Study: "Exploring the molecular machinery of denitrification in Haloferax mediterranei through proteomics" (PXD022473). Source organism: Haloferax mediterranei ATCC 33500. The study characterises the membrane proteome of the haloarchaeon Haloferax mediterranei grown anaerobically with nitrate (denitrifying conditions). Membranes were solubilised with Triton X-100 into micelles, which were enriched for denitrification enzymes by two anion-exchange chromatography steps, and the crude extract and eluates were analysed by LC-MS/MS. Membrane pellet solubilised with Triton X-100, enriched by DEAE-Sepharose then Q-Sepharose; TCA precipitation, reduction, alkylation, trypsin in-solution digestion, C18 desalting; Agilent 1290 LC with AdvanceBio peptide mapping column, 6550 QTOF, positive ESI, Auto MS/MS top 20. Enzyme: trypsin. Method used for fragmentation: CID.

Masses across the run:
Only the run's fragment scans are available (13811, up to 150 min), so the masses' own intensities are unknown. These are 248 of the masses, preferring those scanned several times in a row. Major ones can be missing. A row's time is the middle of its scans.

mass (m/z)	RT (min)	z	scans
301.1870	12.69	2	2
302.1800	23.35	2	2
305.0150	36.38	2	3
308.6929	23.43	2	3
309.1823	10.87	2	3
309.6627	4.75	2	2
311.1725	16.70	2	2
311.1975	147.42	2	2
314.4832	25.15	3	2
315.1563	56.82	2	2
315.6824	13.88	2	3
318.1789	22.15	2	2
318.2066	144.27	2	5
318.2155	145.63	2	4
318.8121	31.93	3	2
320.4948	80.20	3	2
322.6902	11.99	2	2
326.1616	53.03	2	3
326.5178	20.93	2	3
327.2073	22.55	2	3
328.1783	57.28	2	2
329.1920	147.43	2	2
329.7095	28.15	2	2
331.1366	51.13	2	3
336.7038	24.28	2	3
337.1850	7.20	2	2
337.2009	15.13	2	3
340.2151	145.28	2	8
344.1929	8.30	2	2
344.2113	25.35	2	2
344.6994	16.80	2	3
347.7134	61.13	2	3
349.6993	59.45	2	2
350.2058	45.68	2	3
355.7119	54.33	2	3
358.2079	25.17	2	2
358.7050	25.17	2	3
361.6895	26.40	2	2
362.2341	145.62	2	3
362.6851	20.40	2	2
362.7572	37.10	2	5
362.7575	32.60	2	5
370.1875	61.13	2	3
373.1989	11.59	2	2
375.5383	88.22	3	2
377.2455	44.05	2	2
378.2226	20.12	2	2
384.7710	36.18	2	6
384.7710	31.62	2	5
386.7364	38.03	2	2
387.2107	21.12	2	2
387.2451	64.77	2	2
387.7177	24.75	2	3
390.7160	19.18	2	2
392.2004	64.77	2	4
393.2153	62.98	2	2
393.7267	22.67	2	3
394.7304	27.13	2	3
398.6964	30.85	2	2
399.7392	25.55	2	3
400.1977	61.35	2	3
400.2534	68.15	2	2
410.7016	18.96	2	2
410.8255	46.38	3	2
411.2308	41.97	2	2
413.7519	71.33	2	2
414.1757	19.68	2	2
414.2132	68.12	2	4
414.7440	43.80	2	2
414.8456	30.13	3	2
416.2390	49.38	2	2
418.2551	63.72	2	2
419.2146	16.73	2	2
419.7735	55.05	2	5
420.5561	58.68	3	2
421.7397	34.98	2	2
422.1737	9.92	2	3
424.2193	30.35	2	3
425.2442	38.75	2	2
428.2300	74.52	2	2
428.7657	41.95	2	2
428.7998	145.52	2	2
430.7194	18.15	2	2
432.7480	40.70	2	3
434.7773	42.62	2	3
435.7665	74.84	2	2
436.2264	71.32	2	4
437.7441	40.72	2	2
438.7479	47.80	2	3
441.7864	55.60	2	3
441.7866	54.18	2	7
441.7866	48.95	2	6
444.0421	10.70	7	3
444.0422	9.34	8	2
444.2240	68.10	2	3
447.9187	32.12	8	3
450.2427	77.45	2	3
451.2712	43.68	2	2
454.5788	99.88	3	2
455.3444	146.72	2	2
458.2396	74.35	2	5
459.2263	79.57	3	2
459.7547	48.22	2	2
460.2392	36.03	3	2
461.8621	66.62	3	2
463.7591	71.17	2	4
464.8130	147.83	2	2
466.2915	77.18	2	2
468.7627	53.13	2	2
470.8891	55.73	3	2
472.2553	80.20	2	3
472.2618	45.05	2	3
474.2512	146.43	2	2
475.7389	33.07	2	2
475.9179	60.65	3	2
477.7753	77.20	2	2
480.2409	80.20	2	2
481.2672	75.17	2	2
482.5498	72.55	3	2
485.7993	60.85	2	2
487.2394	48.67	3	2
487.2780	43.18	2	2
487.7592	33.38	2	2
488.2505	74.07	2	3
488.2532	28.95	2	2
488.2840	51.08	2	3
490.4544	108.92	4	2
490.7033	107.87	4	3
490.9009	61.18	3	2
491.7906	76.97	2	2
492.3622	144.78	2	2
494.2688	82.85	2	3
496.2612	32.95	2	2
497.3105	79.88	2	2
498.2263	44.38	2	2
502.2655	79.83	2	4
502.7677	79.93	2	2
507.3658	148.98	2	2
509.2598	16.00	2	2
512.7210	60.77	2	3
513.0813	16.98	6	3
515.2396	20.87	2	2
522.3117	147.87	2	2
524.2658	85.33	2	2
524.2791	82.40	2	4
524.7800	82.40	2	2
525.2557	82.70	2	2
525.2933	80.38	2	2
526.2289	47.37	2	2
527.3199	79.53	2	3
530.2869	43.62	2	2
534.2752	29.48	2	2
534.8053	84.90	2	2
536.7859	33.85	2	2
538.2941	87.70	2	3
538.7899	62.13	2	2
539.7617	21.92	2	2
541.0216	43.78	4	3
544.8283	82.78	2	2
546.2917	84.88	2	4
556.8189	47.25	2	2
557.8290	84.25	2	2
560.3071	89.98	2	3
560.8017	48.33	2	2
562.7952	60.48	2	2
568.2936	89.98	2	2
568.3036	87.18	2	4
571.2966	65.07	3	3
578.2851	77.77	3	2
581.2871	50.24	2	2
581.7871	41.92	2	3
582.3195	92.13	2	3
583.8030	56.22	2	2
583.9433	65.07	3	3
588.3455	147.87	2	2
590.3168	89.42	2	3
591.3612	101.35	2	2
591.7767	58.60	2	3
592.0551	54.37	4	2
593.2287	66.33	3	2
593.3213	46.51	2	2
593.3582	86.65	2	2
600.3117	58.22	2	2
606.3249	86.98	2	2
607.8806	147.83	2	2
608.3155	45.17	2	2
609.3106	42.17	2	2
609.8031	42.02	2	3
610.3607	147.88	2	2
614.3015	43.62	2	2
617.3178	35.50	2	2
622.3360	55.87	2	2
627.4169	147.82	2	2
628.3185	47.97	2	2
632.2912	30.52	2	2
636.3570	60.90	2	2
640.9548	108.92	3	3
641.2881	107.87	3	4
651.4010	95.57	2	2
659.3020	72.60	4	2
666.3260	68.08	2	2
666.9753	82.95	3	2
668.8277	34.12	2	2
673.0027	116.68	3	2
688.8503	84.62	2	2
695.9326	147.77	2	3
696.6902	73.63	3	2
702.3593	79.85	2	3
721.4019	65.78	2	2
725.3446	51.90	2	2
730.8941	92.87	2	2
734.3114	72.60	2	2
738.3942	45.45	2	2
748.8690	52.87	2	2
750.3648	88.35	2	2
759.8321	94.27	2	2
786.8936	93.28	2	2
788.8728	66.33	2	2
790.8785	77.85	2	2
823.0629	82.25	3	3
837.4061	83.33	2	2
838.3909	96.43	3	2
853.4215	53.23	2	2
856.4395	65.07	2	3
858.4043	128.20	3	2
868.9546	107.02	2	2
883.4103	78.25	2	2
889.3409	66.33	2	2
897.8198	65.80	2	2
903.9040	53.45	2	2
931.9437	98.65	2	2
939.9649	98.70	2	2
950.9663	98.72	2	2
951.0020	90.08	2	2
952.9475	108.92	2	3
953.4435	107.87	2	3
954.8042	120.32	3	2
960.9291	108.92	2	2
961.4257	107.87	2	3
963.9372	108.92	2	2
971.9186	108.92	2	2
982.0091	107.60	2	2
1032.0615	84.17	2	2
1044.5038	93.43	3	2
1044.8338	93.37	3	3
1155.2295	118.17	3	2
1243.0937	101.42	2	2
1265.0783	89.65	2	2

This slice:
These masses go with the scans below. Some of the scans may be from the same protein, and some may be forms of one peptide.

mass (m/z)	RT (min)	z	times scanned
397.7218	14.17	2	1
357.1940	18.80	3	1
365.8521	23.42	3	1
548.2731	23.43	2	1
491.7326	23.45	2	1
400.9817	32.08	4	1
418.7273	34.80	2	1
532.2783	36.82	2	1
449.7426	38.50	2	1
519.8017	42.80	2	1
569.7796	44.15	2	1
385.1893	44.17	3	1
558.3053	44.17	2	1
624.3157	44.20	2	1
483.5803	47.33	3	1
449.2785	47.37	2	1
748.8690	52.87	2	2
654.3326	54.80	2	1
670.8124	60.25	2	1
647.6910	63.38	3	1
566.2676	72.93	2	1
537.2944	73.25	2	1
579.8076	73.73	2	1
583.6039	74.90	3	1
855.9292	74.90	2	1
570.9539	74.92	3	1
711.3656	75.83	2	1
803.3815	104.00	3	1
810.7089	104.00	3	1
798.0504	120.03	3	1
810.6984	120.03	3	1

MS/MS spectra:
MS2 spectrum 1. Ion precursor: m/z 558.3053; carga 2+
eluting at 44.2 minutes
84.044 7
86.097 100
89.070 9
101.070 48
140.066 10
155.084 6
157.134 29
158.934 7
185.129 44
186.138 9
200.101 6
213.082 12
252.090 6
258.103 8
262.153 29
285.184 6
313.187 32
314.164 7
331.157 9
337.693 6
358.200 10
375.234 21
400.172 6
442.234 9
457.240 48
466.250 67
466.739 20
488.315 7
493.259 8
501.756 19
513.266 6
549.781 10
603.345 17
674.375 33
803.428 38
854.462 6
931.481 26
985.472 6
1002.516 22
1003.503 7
Identified fragments: {"84.044": "immonium E-18", "86.097": "immonium L/I", "101.070": "immonium Q", "157.134": "a2", "185.129": "b2", "200.101": "int(AQ)", "262.153": "y2", "313.187": "b3", "337.693": "y6^2", "375.234": "y3", "442.234": "b4", "457.240": "y8-18^2", "466.250": "y8^2", "488.315": "y4", "493.259": "y9-17^2", "501.756": "y9^2", "513.266": "b5", "603.345": "y5", "674.375": "y6", "803.428": "y7", "854.462": "b8", "931.481": "y8", "1002.516": "y9"}
Sequence: IAQEADLLSR (very strong, 99%)
Source protein: Small ribosomal subunit protein uS4 (rpsD, I3R8A8)

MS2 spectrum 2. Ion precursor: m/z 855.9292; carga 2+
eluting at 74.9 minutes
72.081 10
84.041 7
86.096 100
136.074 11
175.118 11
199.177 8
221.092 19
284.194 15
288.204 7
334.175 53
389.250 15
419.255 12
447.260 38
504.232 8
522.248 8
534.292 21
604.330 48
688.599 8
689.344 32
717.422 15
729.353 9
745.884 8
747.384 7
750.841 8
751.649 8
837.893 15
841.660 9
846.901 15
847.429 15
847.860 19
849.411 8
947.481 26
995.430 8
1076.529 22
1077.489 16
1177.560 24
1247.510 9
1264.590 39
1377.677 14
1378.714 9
Identified fragments: {"86.096": "immonium L/I", "136.074": "immonium Y", "175.118": "y1", "221.092": "b2", "284.194": "int(GIL)", "288.204": "y2", "334.175": "b3", "389.250": "y3", "447.260": "b4", "534.292": "b5", "604.330": "y5", "689.344": "y12^2", "717.422": "y6", "745.884": "y13^2", "847.429": "prec-17^2", "947.481": "y8", "1076.529": "y9", "1177.560": "y10", "1264.590": "y11", "1377.677": "y12"}
Sequence: YGILSTEDDISQTLR (very strong, 99%)
Source protein: Small ribosomal subunit protein uS4 (rpsD, I3R8A8)

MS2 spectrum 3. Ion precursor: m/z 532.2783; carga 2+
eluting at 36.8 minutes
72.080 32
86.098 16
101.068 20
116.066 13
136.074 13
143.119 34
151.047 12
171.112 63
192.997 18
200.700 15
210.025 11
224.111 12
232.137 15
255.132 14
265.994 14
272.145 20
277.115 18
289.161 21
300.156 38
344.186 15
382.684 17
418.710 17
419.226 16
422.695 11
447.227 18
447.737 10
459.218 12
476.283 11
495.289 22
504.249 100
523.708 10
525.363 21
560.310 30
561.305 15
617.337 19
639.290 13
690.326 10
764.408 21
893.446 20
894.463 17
Identified fragments: {"72.080": "immonium V", "86.098": "immonium L/I", "143.119": "a2", "171.112": "b2", "232.137": "y2", "289.161": "y3", "300.156": "b3", "419.226": "a4", "447.227": "b4", "504.249": "y6", "560.310": "b5", "617.337": "b6", "764.408": "y8", "893.446": "y9"}
Sequence: VAEFIGASGGR (very strong, 99%)
Source protein: cysteine desulfurase (nifS, I3R0V2)

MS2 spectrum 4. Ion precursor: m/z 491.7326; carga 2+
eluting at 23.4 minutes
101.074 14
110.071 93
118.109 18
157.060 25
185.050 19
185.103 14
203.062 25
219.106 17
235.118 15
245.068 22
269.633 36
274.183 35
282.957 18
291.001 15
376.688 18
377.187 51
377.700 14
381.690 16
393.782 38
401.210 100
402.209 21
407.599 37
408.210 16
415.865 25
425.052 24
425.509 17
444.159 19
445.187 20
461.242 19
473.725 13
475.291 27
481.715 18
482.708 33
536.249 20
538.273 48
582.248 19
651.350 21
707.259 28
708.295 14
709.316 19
Identified fragments: {"110.071": "immonium H", "185.050": "b2-18", "203.062": "b2", "269.633": "y4^2", "381.690": "y6-18^2", "401.210": "y3", "445.187": "b4", "538.273": "y4", "582.248": "b5", "651.350": "y5"}
Sequence: SDELHPER (weak, 40%); or other (weak, 60%)
Source protein: Small ribosomal subunit protein uS4 (rpsD, I3R8A8), if the peptide is right

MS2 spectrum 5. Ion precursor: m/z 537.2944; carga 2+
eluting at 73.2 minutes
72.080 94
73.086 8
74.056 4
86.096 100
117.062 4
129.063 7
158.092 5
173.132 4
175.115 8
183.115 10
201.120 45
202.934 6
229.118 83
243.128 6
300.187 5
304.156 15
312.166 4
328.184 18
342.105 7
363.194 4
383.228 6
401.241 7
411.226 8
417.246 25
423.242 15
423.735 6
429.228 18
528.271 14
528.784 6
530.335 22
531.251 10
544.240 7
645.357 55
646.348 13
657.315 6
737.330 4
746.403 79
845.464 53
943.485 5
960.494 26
Identified fragments: {"72.080": "immonium V", "86.096": "immonium L/I", "158.092": "y1-17", "201.120": "a2", "229.118": "b2", "300.187": "a3", "304.156": "y2", "328.184": "b3", "401.241": "a4", "411.226": "b4-18", "417.246": "y3", "423.242": "y7^2", "429.228": "b4", "528.784": "prec-17^2", "530.335": "y4", "645.357": "y5", "746.403": "y6", "845.464": "y7", "943.485": "y8-17", "960.494": "y8"}
Sequence: LDVTDILER (very strong, 99%)
Source protein: Small ribosomal subunit protein uS4 (rpsD, I3R8A8)

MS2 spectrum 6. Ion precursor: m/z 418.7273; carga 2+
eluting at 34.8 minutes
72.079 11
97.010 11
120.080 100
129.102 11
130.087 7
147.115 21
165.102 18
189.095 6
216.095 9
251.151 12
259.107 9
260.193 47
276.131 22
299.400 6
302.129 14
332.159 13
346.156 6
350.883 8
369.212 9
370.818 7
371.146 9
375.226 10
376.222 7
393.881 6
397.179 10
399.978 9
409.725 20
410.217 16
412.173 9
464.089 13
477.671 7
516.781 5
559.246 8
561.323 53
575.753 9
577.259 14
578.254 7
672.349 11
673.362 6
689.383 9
Identified fragments: {"72.079": "immonium V", "120.080": "immonium F", "129.102": "y1-18", "130.087": "y1-17", "147.115": "y1", "216.095": "int(QS)", "259.107": "b2-17", "260.193": "y2", "276.131": "b2", "375.226": "y3", "409.725": "prec-18^2", "410.217": "prec-17^2", "559.246": "b5-18", "561.323": "y5", "577.259": "b5", "672.349": "y6-17", "689.383": "y6"}
Sequence: FQSVDIK (very strong, 99%)
Source protein: Arylsulfatase (aslA, I3R4Y1)

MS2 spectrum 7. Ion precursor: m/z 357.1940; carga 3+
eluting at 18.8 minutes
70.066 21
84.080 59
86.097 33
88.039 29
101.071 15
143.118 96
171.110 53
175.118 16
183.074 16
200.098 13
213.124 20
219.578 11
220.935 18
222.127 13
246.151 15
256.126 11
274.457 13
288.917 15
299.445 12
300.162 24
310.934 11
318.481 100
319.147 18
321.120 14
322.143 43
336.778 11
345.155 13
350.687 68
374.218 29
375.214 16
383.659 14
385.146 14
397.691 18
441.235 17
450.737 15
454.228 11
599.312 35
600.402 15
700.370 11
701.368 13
Identified fragments: {"70.066": "immonium P", "86.097": "immonium L/I", "101.071": "immonium Q", "143.118": "a2", "171.110": "b2", "175.118": "y1", "246.151": "y2", "300.162": "y5^2", "350.687": "y6^2", "374.218": "y3", "441.235": "y8-18^2", "454.228": "b5-17", "599.312": "y5", "700.370": "y6"}
Sequence: GLAQTPQQAR (very strong, 98%)
Source protein: Small ribosomal subunit protein uS4 (rpsD, I3R8A8)

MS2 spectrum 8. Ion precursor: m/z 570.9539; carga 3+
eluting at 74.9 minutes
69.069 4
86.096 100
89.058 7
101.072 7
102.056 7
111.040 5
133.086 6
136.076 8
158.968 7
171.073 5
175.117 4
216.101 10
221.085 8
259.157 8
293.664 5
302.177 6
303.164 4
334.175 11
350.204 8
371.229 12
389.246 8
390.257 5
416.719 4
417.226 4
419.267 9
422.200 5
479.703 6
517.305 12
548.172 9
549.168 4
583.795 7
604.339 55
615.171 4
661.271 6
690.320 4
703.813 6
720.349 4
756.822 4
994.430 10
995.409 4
The same neutral mass as scan 2, at another charge and at about the same time. Shared peaks include scan 2's b3, y1, y3 and y5.
Identified fragments: {"86.096": "immonium L/I", "101.072": "immonium Q", "136.076": "immonium Y", "175.117": "y1", "259.157": "y4^2", "293.664": "y5-18^2", "334.175": "b3", "350.204": "y6-18^2", "371.229": "int(GILS)", "389.246": "y3", "517.305": "y4", "604.339": "y5", "994.430": "b9"}
Sequence: YGILSTEDDISQTLR (strong, 90%)
Source protein: Small ribosomal subunit protein uS4 (rpsD, I3R8A8)

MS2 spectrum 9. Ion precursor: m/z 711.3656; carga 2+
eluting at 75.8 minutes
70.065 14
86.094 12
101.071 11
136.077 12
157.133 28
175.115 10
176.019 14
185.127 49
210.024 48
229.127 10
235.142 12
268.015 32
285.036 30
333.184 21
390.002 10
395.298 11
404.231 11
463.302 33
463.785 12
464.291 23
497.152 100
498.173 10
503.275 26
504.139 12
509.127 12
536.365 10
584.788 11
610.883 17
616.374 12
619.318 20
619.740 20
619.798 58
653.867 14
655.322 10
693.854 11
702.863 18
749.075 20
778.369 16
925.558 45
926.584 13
Identified fragments: none made
Sequence: none found

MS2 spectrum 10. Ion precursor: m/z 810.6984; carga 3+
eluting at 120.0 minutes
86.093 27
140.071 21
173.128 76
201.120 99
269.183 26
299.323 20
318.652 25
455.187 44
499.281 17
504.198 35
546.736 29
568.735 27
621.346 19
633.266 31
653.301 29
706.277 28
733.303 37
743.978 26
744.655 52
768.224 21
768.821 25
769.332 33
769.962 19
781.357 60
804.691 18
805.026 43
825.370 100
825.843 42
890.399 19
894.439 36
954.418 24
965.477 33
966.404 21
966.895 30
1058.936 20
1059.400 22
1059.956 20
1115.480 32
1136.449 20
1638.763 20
Identified fragments: {"173.128": "a2", "201.120": "b2", "499.281": "b5", "653.301": "y5", "781.357": "y7", "804.691": "prec-18^3", "805.026": "prec-18^3 13C", "894.439": "y8", "965.477": "y9", "966.404": "y18^2", "1058.936": "y20^2", "1115.480": "y21^2"}
Sequence: SLLGQAQGDVEEAEALGAEFMAR with a calcium ion in place of two protons (+37.947 Da) (unlocalised) (weak, 40%); or other (weak, 60%)
Source protein: Small ribosomal subunit protein uS4 (rpsD, I3R8A8), if the peptide is right

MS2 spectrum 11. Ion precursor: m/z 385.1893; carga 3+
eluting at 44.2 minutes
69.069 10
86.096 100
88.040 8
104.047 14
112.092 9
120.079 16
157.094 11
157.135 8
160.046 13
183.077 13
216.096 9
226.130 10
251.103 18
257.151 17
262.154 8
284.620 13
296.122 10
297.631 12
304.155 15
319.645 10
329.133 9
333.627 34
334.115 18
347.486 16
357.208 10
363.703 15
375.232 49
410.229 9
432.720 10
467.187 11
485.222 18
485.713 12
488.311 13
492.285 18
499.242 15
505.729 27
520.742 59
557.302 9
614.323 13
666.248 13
Compared with scan 1, the neutral mass is about 37.95 Da heavier. Recurring here: that scan's y2, y3 and y4. Shifted by that mass, divided by the ion's charge: that scan's y8^2 to 485.222, y9^2 to 520.742.
Identified fragments: {"86.096": "immonium L/I", "88.040": "immonium D", "157.135": "a2", "262.154": "y2", "375.232": "y3", "485.222": "y8^2", "488.311": "y4", "520.742": "y9^2", "666.248": "b6"}
Sequence: IAQEADLLSR and a calcium ion in place of two protons (+37.947 Da), position not fixed by the fragments (strong, 90%)
Source protein: Small ribosomal subunit protein uS4 (rpsD, I3R8A8)

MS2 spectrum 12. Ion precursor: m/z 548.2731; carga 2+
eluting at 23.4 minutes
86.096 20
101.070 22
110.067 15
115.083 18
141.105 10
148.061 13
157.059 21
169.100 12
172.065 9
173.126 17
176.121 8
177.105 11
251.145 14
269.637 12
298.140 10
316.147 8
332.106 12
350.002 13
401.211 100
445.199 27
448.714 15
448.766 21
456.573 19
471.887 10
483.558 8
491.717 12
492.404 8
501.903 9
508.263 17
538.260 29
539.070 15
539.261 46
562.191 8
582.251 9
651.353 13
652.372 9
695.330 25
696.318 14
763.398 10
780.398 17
Identified fragments: {"86.096": "immonium L/I", "173.126": "a2", "269.637": "y4^2", "298.140": "b3-18", "316.147": "b3", "332.106": "int(SDE)", "401.211": "y3", "538.260": "y4", "539.261": "prec-18^2", "651.353": "y5", "695.330": "b6", "780.398": "y6"}
Sequence: LSDELHPER (very strong, 99%)
Source protein: Small ribosomal subunit protein uS4 (rpsD, I3R8A8)

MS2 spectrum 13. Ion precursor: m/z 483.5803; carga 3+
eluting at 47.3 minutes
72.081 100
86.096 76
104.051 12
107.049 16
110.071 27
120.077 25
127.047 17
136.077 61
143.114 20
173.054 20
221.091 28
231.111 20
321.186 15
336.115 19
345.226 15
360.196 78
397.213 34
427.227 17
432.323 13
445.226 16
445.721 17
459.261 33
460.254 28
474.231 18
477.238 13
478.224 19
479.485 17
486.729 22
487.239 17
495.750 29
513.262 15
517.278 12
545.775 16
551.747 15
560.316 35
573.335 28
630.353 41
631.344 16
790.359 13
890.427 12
Identified fragments: {"72.081": "immonium V", "86.096": "immonium L/I", "110.071": "immonium H", "231.111": "a2", "321.186": "y7-18^2", "360.196": "y4", "427.227": "y9^2", "445.226": "b8^2", "459.261": "y5", "486.729": "b9-18^2", "487.239": "b9-17^2", "495.750": "b9^2", "560.316": "y6", "790.359": "b7"}
Sequence: [-17.0265]-QFISHGHVTVGGAR (strong, 90%)
Source protein: Small ribosomal subunit protein uS4 (rpsD, I3R8A8)
Looks chimeric with: GDYGLDLGR (2+, m/z 483.24): b2 173.054, b3 336.115, y3 345.226, y5 573.335, y6 630.353

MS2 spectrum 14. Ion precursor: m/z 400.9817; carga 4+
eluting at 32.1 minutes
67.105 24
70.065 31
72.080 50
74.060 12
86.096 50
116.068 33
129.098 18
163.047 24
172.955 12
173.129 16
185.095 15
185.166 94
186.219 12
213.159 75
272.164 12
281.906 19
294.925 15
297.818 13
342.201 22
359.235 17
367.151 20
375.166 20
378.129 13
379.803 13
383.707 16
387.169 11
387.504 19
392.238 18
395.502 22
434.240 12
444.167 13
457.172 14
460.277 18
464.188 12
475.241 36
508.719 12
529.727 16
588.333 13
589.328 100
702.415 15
Identified fragments: none made
Sequence: none found

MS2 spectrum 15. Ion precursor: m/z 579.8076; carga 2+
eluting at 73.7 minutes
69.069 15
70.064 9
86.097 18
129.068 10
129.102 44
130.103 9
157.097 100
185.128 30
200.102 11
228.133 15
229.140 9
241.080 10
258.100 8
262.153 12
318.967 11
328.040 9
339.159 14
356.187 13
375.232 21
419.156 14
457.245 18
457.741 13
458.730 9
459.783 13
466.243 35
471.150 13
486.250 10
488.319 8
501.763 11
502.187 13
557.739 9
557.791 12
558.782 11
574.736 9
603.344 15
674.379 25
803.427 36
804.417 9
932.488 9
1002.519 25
Against scan 1, the neutral mass is about 43.00 Da heavier. Shared peaks include scan 1's y3, y4, y5, y6, y7, y8^2, y9 and y9^2. Shifted by that mass: that scan's b2 to 228.133, b3 to 356.187.
Identified fragments: {"86.097": "immonium L/I", "129.102": "a1", "157.097": "b1", "200.102": "int(AQ)", "228.133": "b2", "262.153": "y2", "356.187": "b3", "375.232": "y3", "457.245": "y8-18^2", "466.243": "y8^2", "488.319": "y4", "501.763": "y9^2", "603.344": "y5", "674.379": "y6", "803.427": "y7", "1002.519": "y9"}
Sequence: [+43.0058]-IAQEADLLSR (strong, 90%)
Source protein: Small ribosomal subunit protein uS4 (rpsD, I3R8A8)

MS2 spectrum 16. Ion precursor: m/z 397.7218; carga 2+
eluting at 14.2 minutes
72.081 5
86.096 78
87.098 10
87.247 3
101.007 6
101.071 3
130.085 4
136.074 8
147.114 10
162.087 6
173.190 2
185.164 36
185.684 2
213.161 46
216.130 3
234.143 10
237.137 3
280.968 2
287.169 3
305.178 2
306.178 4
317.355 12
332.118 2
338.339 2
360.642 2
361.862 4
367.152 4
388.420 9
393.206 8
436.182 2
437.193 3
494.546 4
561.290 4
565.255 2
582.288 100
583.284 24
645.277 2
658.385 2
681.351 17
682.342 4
Identified fragments: {"72.081": "immonium V", "86.096": "immonium L/I", "87.098": "immonium L/I 13C", "130.085": "y1-17", "136.074": "immonium Y", "147.114": "y1", "185.164": "a2", "213.161": "b2", "234.143": "y2", "287.169": "y3-18", "305.178": "y3", "436.182": "int(YNAS)", "565.255": "y5-17", "582.288": "y5", "681.351": "y6"}
Sequence: IVYNASK (very strong, 99%)
Source protein: DUF502 domain-containing protein (HFX_0315, I3R1E4)

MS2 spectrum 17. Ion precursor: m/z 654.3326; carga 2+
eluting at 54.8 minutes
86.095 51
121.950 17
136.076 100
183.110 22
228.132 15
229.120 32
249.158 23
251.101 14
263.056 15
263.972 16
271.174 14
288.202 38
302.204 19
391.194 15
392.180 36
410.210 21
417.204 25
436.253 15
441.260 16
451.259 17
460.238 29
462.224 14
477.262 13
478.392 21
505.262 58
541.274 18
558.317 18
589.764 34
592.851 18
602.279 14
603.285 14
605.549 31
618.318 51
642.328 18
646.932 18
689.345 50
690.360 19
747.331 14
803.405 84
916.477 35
Identified fragments: {"86.095": "immonium L/I", "136.076": "immonium Y", "228.132": "int(LN)", "229.120": "b2", "271.174": "y2-17", "288.202": "y2", "391.194": "int(YLN)", "392.180": "b3", "505.262": "b4", "602.279": "b5-17", "618.318": "y6", "689.345": "y7", "803.405": "y8", "916.477": "y9"}
Sequence: IDYLNAGTGDLR (very strong, 99%)
Source protein: Thioesterase (HFX_6373, I3RB83)

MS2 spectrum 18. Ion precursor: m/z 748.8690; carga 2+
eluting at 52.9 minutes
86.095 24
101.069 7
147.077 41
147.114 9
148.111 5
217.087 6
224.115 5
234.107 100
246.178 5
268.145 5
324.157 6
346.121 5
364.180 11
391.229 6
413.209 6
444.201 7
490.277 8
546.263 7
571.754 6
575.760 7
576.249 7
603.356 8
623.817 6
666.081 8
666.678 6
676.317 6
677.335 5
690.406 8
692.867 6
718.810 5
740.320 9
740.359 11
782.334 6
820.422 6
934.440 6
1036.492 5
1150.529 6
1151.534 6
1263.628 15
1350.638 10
Identified fragments: {"86.095": "immonium L/I", "101.069": "immonium Q", "147.077": "y1", "234.107": "y2", "346.121": "int(TED)", "444.201": "y4-18", "490.277": "b4", "603.356": "b5", "690.406": "b6", "740.359": "prec-17^2", "1150.529": "b10", "1151.534": "b10 13C", "1263.628": "b11", "1350.638": "b12"}
Sequence: RYGILSTEDDISQ (strong, 90%)
Source protein: Small ribosomal subunit protein uS4 (rpsD, I3R8A8)

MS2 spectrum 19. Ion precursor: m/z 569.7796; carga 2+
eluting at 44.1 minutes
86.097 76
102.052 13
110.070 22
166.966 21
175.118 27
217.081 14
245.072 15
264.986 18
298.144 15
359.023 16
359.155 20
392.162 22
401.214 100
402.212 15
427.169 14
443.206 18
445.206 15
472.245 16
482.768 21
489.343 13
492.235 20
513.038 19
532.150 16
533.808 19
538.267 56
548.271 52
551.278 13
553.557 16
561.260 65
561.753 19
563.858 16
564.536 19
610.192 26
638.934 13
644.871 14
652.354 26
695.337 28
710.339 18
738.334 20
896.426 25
Compared with scan 12, the neutral mass is about 43.01 Da heavier. Recurring here: that scan's y3 and y4. Shifted by that mass: scan 12's b3 to 359.155, b6 to 738.334.
Identified fragments: {"86.097": "immonium L/I", "110.070": "immonium H", "175.118": "y1", "359.155": "b3", "401.214": "y3", "538.267": "y4", "561.260": "prec-17^2", "710.339": "a6", "738.334": "b6"}
Sequence: [+43.0058]-LSDELHPER (strong, 85%); or other (very weak, 15%)
Source protein: Small ribosomal subunit protein uS4 (rpsD, I3R8A8)

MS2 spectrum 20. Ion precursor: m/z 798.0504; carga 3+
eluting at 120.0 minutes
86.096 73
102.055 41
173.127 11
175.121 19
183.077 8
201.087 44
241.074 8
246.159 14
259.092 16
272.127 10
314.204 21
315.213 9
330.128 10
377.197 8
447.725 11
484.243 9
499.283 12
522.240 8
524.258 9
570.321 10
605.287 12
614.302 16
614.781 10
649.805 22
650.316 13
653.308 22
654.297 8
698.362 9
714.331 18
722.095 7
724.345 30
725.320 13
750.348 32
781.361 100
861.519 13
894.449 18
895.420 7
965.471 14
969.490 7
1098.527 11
Identified fragments: {"86.096": "immonium L/I", "102.055": "immonium E", "173.127": "a2", "175.121": "y1", "183.077": "int(EA-18)", "201.087": "int(EA)", "246.159": "y2", "259.092": "int(EE)", "314.204": "b3", "330.128": "int(EEA)", "377.197": "y3", "447.725": "y8^2", "499.283": "b5", "524.258": "y4", "570.321": "b6", "653.308": "y5", "724.345": "y6", "781.361": "y7", "894.449": "y8", "965.471": "y9", "969.490": "b10", "1098.527": "b11"}
Sequence: SLLGQAQGDVEEAEALGAEFMAR (very strong, 99%)
Source protein: Small ribosomal subunit protein uS4 (rpsD, I3R8A8)

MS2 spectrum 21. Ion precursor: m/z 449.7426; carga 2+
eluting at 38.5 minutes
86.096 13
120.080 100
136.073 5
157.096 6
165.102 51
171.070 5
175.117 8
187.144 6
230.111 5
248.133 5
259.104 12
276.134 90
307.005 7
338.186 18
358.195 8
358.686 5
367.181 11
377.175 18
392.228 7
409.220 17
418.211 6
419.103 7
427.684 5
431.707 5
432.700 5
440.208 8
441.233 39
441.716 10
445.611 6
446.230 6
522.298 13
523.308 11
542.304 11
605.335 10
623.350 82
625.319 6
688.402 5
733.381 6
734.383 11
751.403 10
Identified fragments: {"86.096": "immonium L/I", "120.080": "immonium F", "136.073": "immonium Y", "175.117": "y1", "230.111": "int(QT)", "248.133": "a2", "259.104": "b2-17", "276.134": "b2", "338.186": "y2", "377.175": "b3", "409.220": "y3", "441.233": "prec-17^2", "522.298": "y4", "605.335": "y5-18", "623.350": "y5", "733.381": "y6-18", "734.383": "y6-17", "751.403": "y6"}
Sequence: FQTIAYR (very strong, 99%)
Source protein: Small ribosomal subunit protein uS4 (rpsD, I3R8A8)

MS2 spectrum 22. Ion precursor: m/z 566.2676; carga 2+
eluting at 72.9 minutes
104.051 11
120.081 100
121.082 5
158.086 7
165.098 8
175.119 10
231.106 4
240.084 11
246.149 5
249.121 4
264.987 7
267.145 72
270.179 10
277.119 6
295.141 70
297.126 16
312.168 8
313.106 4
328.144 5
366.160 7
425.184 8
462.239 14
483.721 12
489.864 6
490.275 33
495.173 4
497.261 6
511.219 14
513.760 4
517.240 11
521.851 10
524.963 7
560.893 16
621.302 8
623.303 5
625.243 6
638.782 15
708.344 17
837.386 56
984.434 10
Identified fragments: {"104.051": "immonium M", "120.081": "immonium F", "175.119": "y1", "249.121": "int(FE-28)", "267.145": "a2", "277.119": "int(FE)", "295.141": "b2", "483.721": "y8-18^2", "490.275": "y4", "511.219": "b4", "708.344": "y6", "837.386": "y7"}
Sequence: FFESMPFAR (very strong, 99%)
Source protein: Thioesterase (HFX_6373, I3RB83)

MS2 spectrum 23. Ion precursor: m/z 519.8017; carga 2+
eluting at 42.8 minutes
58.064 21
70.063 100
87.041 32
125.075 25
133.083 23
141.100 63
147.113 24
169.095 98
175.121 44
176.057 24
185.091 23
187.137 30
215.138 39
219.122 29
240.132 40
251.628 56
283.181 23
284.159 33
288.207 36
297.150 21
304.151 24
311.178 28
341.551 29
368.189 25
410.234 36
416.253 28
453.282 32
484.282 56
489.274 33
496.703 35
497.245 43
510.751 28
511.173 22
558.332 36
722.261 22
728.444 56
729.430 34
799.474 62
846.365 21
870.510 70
Identified fragments: {"70.063": "immonium P", "141.100": "a2", "169.095": "b2", "175.121": "y1", "240.132": "b3", "288.207": "y2", "368.189": "b5", "410.234": "int(PAAGL)", "416.253": "y4", "484.282": "y11^2", "558.332": "y6", "728.444": "y8", "799.474": "y9", "870.510": "y10"}
Sequence: APAAGLAAAGIR (strong, 90%)
Source protein: DNA-binding protein (HFX_2883, I3R8J3)

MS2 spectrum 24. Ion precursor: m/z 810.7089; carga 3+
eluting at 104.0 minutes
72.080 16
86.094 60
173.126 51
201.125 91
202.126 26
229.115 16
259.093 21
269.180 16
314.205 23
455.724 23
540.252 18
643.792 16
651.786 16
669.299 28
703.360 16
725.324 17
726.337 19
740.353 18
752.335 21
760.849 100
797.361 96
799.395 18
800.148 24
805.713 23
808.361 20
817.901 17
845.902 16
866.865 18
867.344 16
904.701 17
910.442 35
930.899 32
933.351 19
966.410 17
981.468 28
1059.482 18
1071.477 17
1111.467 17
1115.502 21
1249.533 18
Identified fragments: {"72.080": "immonium V", "86.094": "immonium L/I", "173.126": "a2", "201.125": "b2", "229.115": "int(VE)", "314.205": "b3", "455.724": "y8^2", "540.252": "y4", "669.299": "y5", "740.353": "y6", "797.361": "y7", "866.865": "y16^2", "910.442": "y8", "930.899": "y17^2", "966.410": "y18^2", "981.468": "y9", "1115.502": "y21^2"}
Sequence: SLLGQAQGDVEEAEALGAEFM[+15.9949]AR, carrying a sodium ion in place of a proton (+21.982 Da) at an undetermined site (strong, 90%)
Source protein: Small ribosomal subunit protein uS4 (rpsD, I3R8A8)

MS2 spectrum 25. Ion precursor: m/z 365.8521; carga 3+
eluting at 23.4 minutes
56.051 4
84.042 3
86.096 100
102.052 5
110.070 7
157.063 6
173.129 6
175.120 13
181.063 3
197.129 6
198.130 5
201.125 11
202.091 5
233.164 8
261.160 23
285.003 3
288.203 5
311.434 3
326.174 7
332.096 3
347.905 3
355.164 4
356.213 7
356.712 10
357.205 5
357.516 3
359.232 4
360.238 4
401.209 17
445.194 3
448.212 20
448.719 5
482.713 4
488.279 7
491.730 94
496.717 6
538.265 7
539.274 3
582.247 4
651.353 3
Same neutral mass as scan 12, at another charge and at about the same time. Shared peaks include scan 12's y3, y4 and y5.
Identified fragments: {"86.096": "immonium L/I", "110.070": "immonium H", "173.129": "a2", "175.120": "y1", "201.125": "b2", "326.174": "y5^2", "401.209": "y3", "445.194": "b4", "448.212": "y7^2", "491.730": "y8^2", "538.265": "y4", "651.353": "y5"}
Sequence: LSDELHPER (very strong, 99%)
Source protein: Small ribosomal subunit protein uS4 (rpsD, I3R8A8)

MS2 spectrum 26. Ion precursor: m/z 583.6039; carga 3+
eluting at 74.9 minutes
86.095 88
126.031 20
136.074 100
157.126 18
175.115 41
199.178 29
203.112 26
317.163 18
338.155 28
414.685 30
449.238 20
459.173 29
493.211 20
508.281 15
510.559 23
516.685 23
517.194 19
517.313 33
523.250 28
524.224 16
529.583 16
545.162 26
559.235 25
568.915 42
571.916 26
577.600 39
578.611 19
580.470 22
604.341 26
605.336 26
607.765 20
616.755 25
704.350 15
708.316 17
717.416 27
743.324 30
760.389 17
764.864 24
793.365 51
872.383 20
Against scan 2, the neutral mass is about 37.95 Da heavier. The peaks in common include scan 2's y1, y5 and y6. Moved by the same mass, divided by the ion's charge: scan 2's y12^2 to 708.316, y13^2 to 764.864.
Identified fragments: {"86.095": "immonium L/I", "136.074": "immonium Y", "175.115": "y1", "493.211": "y8^2", "517.313": "y4", "577.600": "prec-18^3", "604.341": "y5", "708.316": "y12^2", "717.416": "y6", "764.864": "y13^2", "793.365": "y14^2"}
Sequence: YGILSTEDDISQTLR, carrying a calcium ion in place of two protons (+37.947 Da) at an undetermined site (strong, 90%)
Source protein: Small ribosomal subunit protein uS4 (rpsD, I3R8A8)

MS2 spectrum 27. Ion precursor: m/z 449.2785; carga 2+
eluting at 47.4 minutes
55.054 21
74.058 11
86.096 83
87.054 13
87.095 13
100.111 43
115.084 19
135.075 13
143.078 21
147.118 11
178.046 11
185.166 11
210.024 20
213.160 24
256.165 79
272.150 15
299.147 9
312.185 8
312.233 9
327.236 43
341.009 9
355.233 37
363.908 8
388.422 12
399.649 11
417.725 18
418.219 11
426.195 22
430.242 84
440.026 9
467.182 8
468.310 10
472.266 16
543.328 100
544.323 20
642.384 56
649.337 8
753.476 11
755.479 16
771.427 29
Identified fragments: {"86.096": "immonium L/I", "185.166": "int(LV-28)", "213.160": "int(LV)", "256.165": "b3", "327.236": "a4", "355.233": "b4", "430.242": "y4", "468.310": "b5", "543.328": "y5", "642.384": "y6", "755.479": "y7"}
Sequence: AALVIPSAR (very strong, 99%)
Source protein: Metal-dependent hydrolase (HFX_2141, I3R6H0)

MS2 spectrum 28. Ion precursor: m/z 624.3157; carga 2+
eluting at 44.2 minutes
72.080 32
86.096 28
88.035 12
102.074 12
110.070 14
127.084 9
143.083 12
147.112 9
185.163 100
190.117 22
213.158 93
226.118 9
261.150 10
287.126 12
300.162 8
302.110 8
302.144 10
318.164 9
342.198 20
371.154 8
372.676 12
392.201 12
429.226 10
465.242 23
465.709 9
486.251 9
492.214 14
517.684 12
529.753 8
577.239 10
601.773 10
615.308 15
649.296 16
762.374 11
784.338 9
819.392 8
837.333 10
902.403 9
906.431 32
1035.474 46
Identified fragments: {"72.080": "immonium V", "86.096": "immonium L/I", "147.112": "y1", "185.163": "a2", "213.158": "b2", "261.150": "y2", "342.198": "b3", "392.201": "y3", "429.226": "b4", "486.251": "b5", "615.308": "prec-18^2", "649.296": "y6", "762.374": "y7", "819.392": "y8", "906.431": "y9", "1035.474": "y10"}
Sequence: VLESGIDAAMNK (very strong, 99%)
Source protein: DUF502 domain-containing protein (HFX_0315, I3R1E4)

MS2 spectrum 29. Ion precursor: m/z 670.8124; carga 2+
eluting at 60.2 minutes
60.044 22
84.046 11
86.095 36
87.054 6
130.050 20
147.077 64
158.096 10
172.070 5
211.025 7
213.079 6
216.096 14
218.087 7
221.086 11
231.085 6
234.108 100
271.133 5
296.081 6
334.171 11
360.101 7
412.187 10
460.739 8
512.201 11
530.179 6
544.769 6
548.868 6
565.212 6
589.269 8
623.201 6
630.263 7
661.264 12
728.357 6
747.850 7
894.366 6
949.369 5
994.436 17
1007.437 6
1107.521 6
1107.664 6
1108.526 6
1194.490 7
Compared with scan 18, this peptide measures about 156.11 Da lighter. Recurring here: that scan's y1 and y2. Shifted by that mass: that scan's b4 to 334.171 (b3 here), b10 to 994.436 (b9 here), b11 to 1107.521 (b10 here).
Identified fragments: {"60.044": "immonium S", "84.046": "immonium E-18", "86.095": "immonium L/I", "130.050": "y1-17", "147.077": "y1", "216.096": "y2-18", "234.108": "y2", "334.171": "b3", "360.101": "int(EDD)", "894.366": "y8", "994.436": "b9", "1007.437": "y9", "1107.521": "b10", "1108.526": "b10 13C"}
Sequence: YGILSTEDDISQ (moderate, 80%); or other (very weak, 20%)
Source protein: Small ribosomal subunit protein uS4 (rpsD, I3R8A8), if the peptide is right

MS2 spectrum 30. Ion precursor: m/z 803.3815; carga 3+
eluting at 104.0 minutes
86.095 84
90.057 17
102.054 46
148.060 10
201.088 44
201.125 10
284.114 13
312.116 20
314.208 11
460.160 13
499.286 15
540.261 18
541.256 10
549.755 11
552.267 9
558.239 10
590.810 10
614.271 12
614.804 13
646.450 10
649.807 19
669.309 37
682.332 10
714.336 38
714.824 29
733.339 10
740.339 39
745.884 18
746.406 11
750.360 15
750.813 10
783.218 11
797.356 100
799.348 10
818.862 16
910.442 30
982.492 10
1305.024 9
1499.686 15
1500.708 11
Against scan 20, the neutral mass is about 15.99 Da heavier. Shared peaks include scan 20's b3 and b5. Shifted by that mass: scan 20's y4 to 540.261, y5 to 669.309, y6 to 740.339, y7 to 797.356, y8 to 910.442.
Identified fragments: {"86.095": "immonium L/I", "102.054": "immonium E", "201.088": "int(EA)", "201.125": "b2", "314.208": "b3", "499.286": "b5", "540.261": "y4", "669.309": "y5", "740.339": "y6", "797.356": "y7", "818.862": "y15-17^2", "910.442": "y8"}
Sequence: SLLGQAQGDVEEAEALGAEFM[+15.9949]AR (strong, 90%)
Source protein: Small ribosomal subunit protein uS4 (rpsD, I3R8A8)

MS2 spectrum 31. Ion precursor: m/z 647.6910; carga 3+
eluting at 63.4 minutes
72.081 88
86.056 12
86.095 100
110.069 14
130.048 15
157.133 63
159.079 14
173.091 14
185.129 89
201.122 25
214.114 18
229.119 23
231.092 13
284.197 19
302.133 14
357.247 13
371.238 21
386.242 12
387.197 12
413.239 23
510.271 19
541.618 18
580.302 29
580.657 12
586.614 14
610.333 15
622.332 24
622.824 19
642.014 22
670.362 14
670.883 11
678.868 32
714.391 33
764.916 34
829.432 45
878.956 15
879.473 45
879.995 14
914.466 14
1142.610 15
Identified fragments: {"72.081": "immonium V", "86.095": "immonium L/I", "157.133": "a2", "173.091": "int(TA)", "185.129": "b2", "201.122": "int(VE-28)", "229.119": "int(VE)", "284.197": "b3", "302.133": "int(ETA)", "371.238": "y3", "413.239": "b4", "622.332": "y11^2", "642.014": "prec-17^3", "670.362": "y12-17^2", "678.868": "y12^2", "714.391": "y13^2", "764.916": "y14^2", "829.432": "y15^2", "878.956": "y16^2", "1142.610": "y10"}
Sequence: LAVETALTGTEDLQKPVR (strong, 90%)
Source protein: DUF502 domain-containing protein (HFX_0315, I3R1E4)

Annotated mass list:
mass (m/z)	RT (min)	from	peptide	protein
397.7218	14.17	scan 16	IVYNASK	DUF502 domain-containing protein (I3R1E4)
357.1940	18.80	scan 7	GLAQTPQQAR	rpsD
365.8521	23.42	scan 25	LSDELHPER	rpsD
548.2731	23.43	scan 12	LSDELHPER	rpsD
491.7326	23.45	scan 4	SDELHPER (only a guess)	rpsD, if the peptide is right
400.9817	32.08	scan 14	unlabelled	-
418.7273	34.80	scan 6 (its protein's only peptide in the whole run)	FQSVDIK	aslA (rests on one peptide)
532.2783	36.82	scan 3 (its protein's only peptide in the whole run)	VAEFIGASGGR	nifS (rests on one peptide)
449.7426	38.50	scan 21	FQTIAYR	rpsD
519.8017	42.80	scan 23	APAAGLAAAGIR	DNA-binding protein (I3R8J3)
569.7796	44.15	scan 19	[+43.0058]-LSDELHPER	rpsD
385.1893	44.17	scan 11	IAQEADLLSR, carrying a calcium ion in place of two protons (+37.947 Da) at an undetermined site	rpsD
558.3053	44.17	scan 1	IAQEADLLSR	rpsD
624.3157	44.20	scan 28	VLESGIDAAMNK	DUF502 domain-containing protein (I3R1E4)
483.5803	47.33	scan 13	[-17.0265]-QFISHGHVTVGGAR	rpsD
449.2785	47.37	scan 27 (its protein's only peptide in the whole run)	AALVIPSAR	Metal-dependent hydrolase (I3R6H0) (rests on one peptide)
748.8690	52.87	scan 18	RYGILSTEDDISQ	rpsD
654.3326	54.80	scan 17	IDYLNAGTGDLR	Thioesterase (I3RB83)
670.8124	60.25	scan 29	YGILSTEDDISQ (uncertain)	rpsD, if the peptide is right
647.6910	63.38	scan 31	LAVETALTGTEDLQKPVR	DUF502 domain-containing protein (I3R1E4)
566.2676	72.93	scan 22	FFESMPFAR	Thioesterase (I3RB83)
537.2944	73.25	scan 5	LDVTDILER	rpsD
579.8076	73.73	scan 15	[+43.0058]-IAQEADLLSR	rpsD
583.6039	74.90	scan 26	YGILSTEDDISQTLR and a calcium ion in place of two protons (+37.947 Da), position not fixed by the fragments	rpsD
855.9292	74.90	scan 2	YGILSTEDDISQTLR	rpsD
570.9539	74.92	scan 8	YGILSTEDDISQTLR	rpsD
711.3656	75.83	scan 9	unlabelled	-
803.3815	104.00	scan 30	SLLGQAQGDVEEAEALGAEFM[+15.9949]AR	rpsD
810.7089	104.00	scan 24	SLLGQAQGDVEEAEALGAEFM[+15.9949]AR with a sodium ion in place of a proton (+21.982 Da); the site is not settled	rpsD
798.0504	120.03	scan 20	SLLGQAQGDVEEAEALGAEFMAR	rpsD
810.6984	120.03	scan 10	SLLGQAQGDVEEAEALGAEFMAR plus a calcium ion in place of two protons (+37.947 Da), site not determined (only a guess)	rpsD, if the peptide is right

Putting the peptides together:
- Scans 1, 2, 5, 7, 8, 11, 12, 13, 15, 18, 19, 20, 21, 24, 25, 26 and 30: 9 peptides of Small ribosomal subunit protein uS4 (rpsD, I3R8A8). These scans cover residues 22-31, 56-78, 81-105, 107-113, 115-138 and 162-170 of its 175 residues. Scans 4, 10 and 29 may belong here too.
- Scans 16, 28 and 31: 3 peptides of DUF502 domain-containing protein (HFX_0315, I3R1E4). These scans cover residues 82-93 and 99-123 of its 213 residues.
- Scans 17 and 22: 2 peptides of Thioesterase (HFX_6373, I3RB83). These scans cover residues 6-14 and 79-90 of its 127 residues.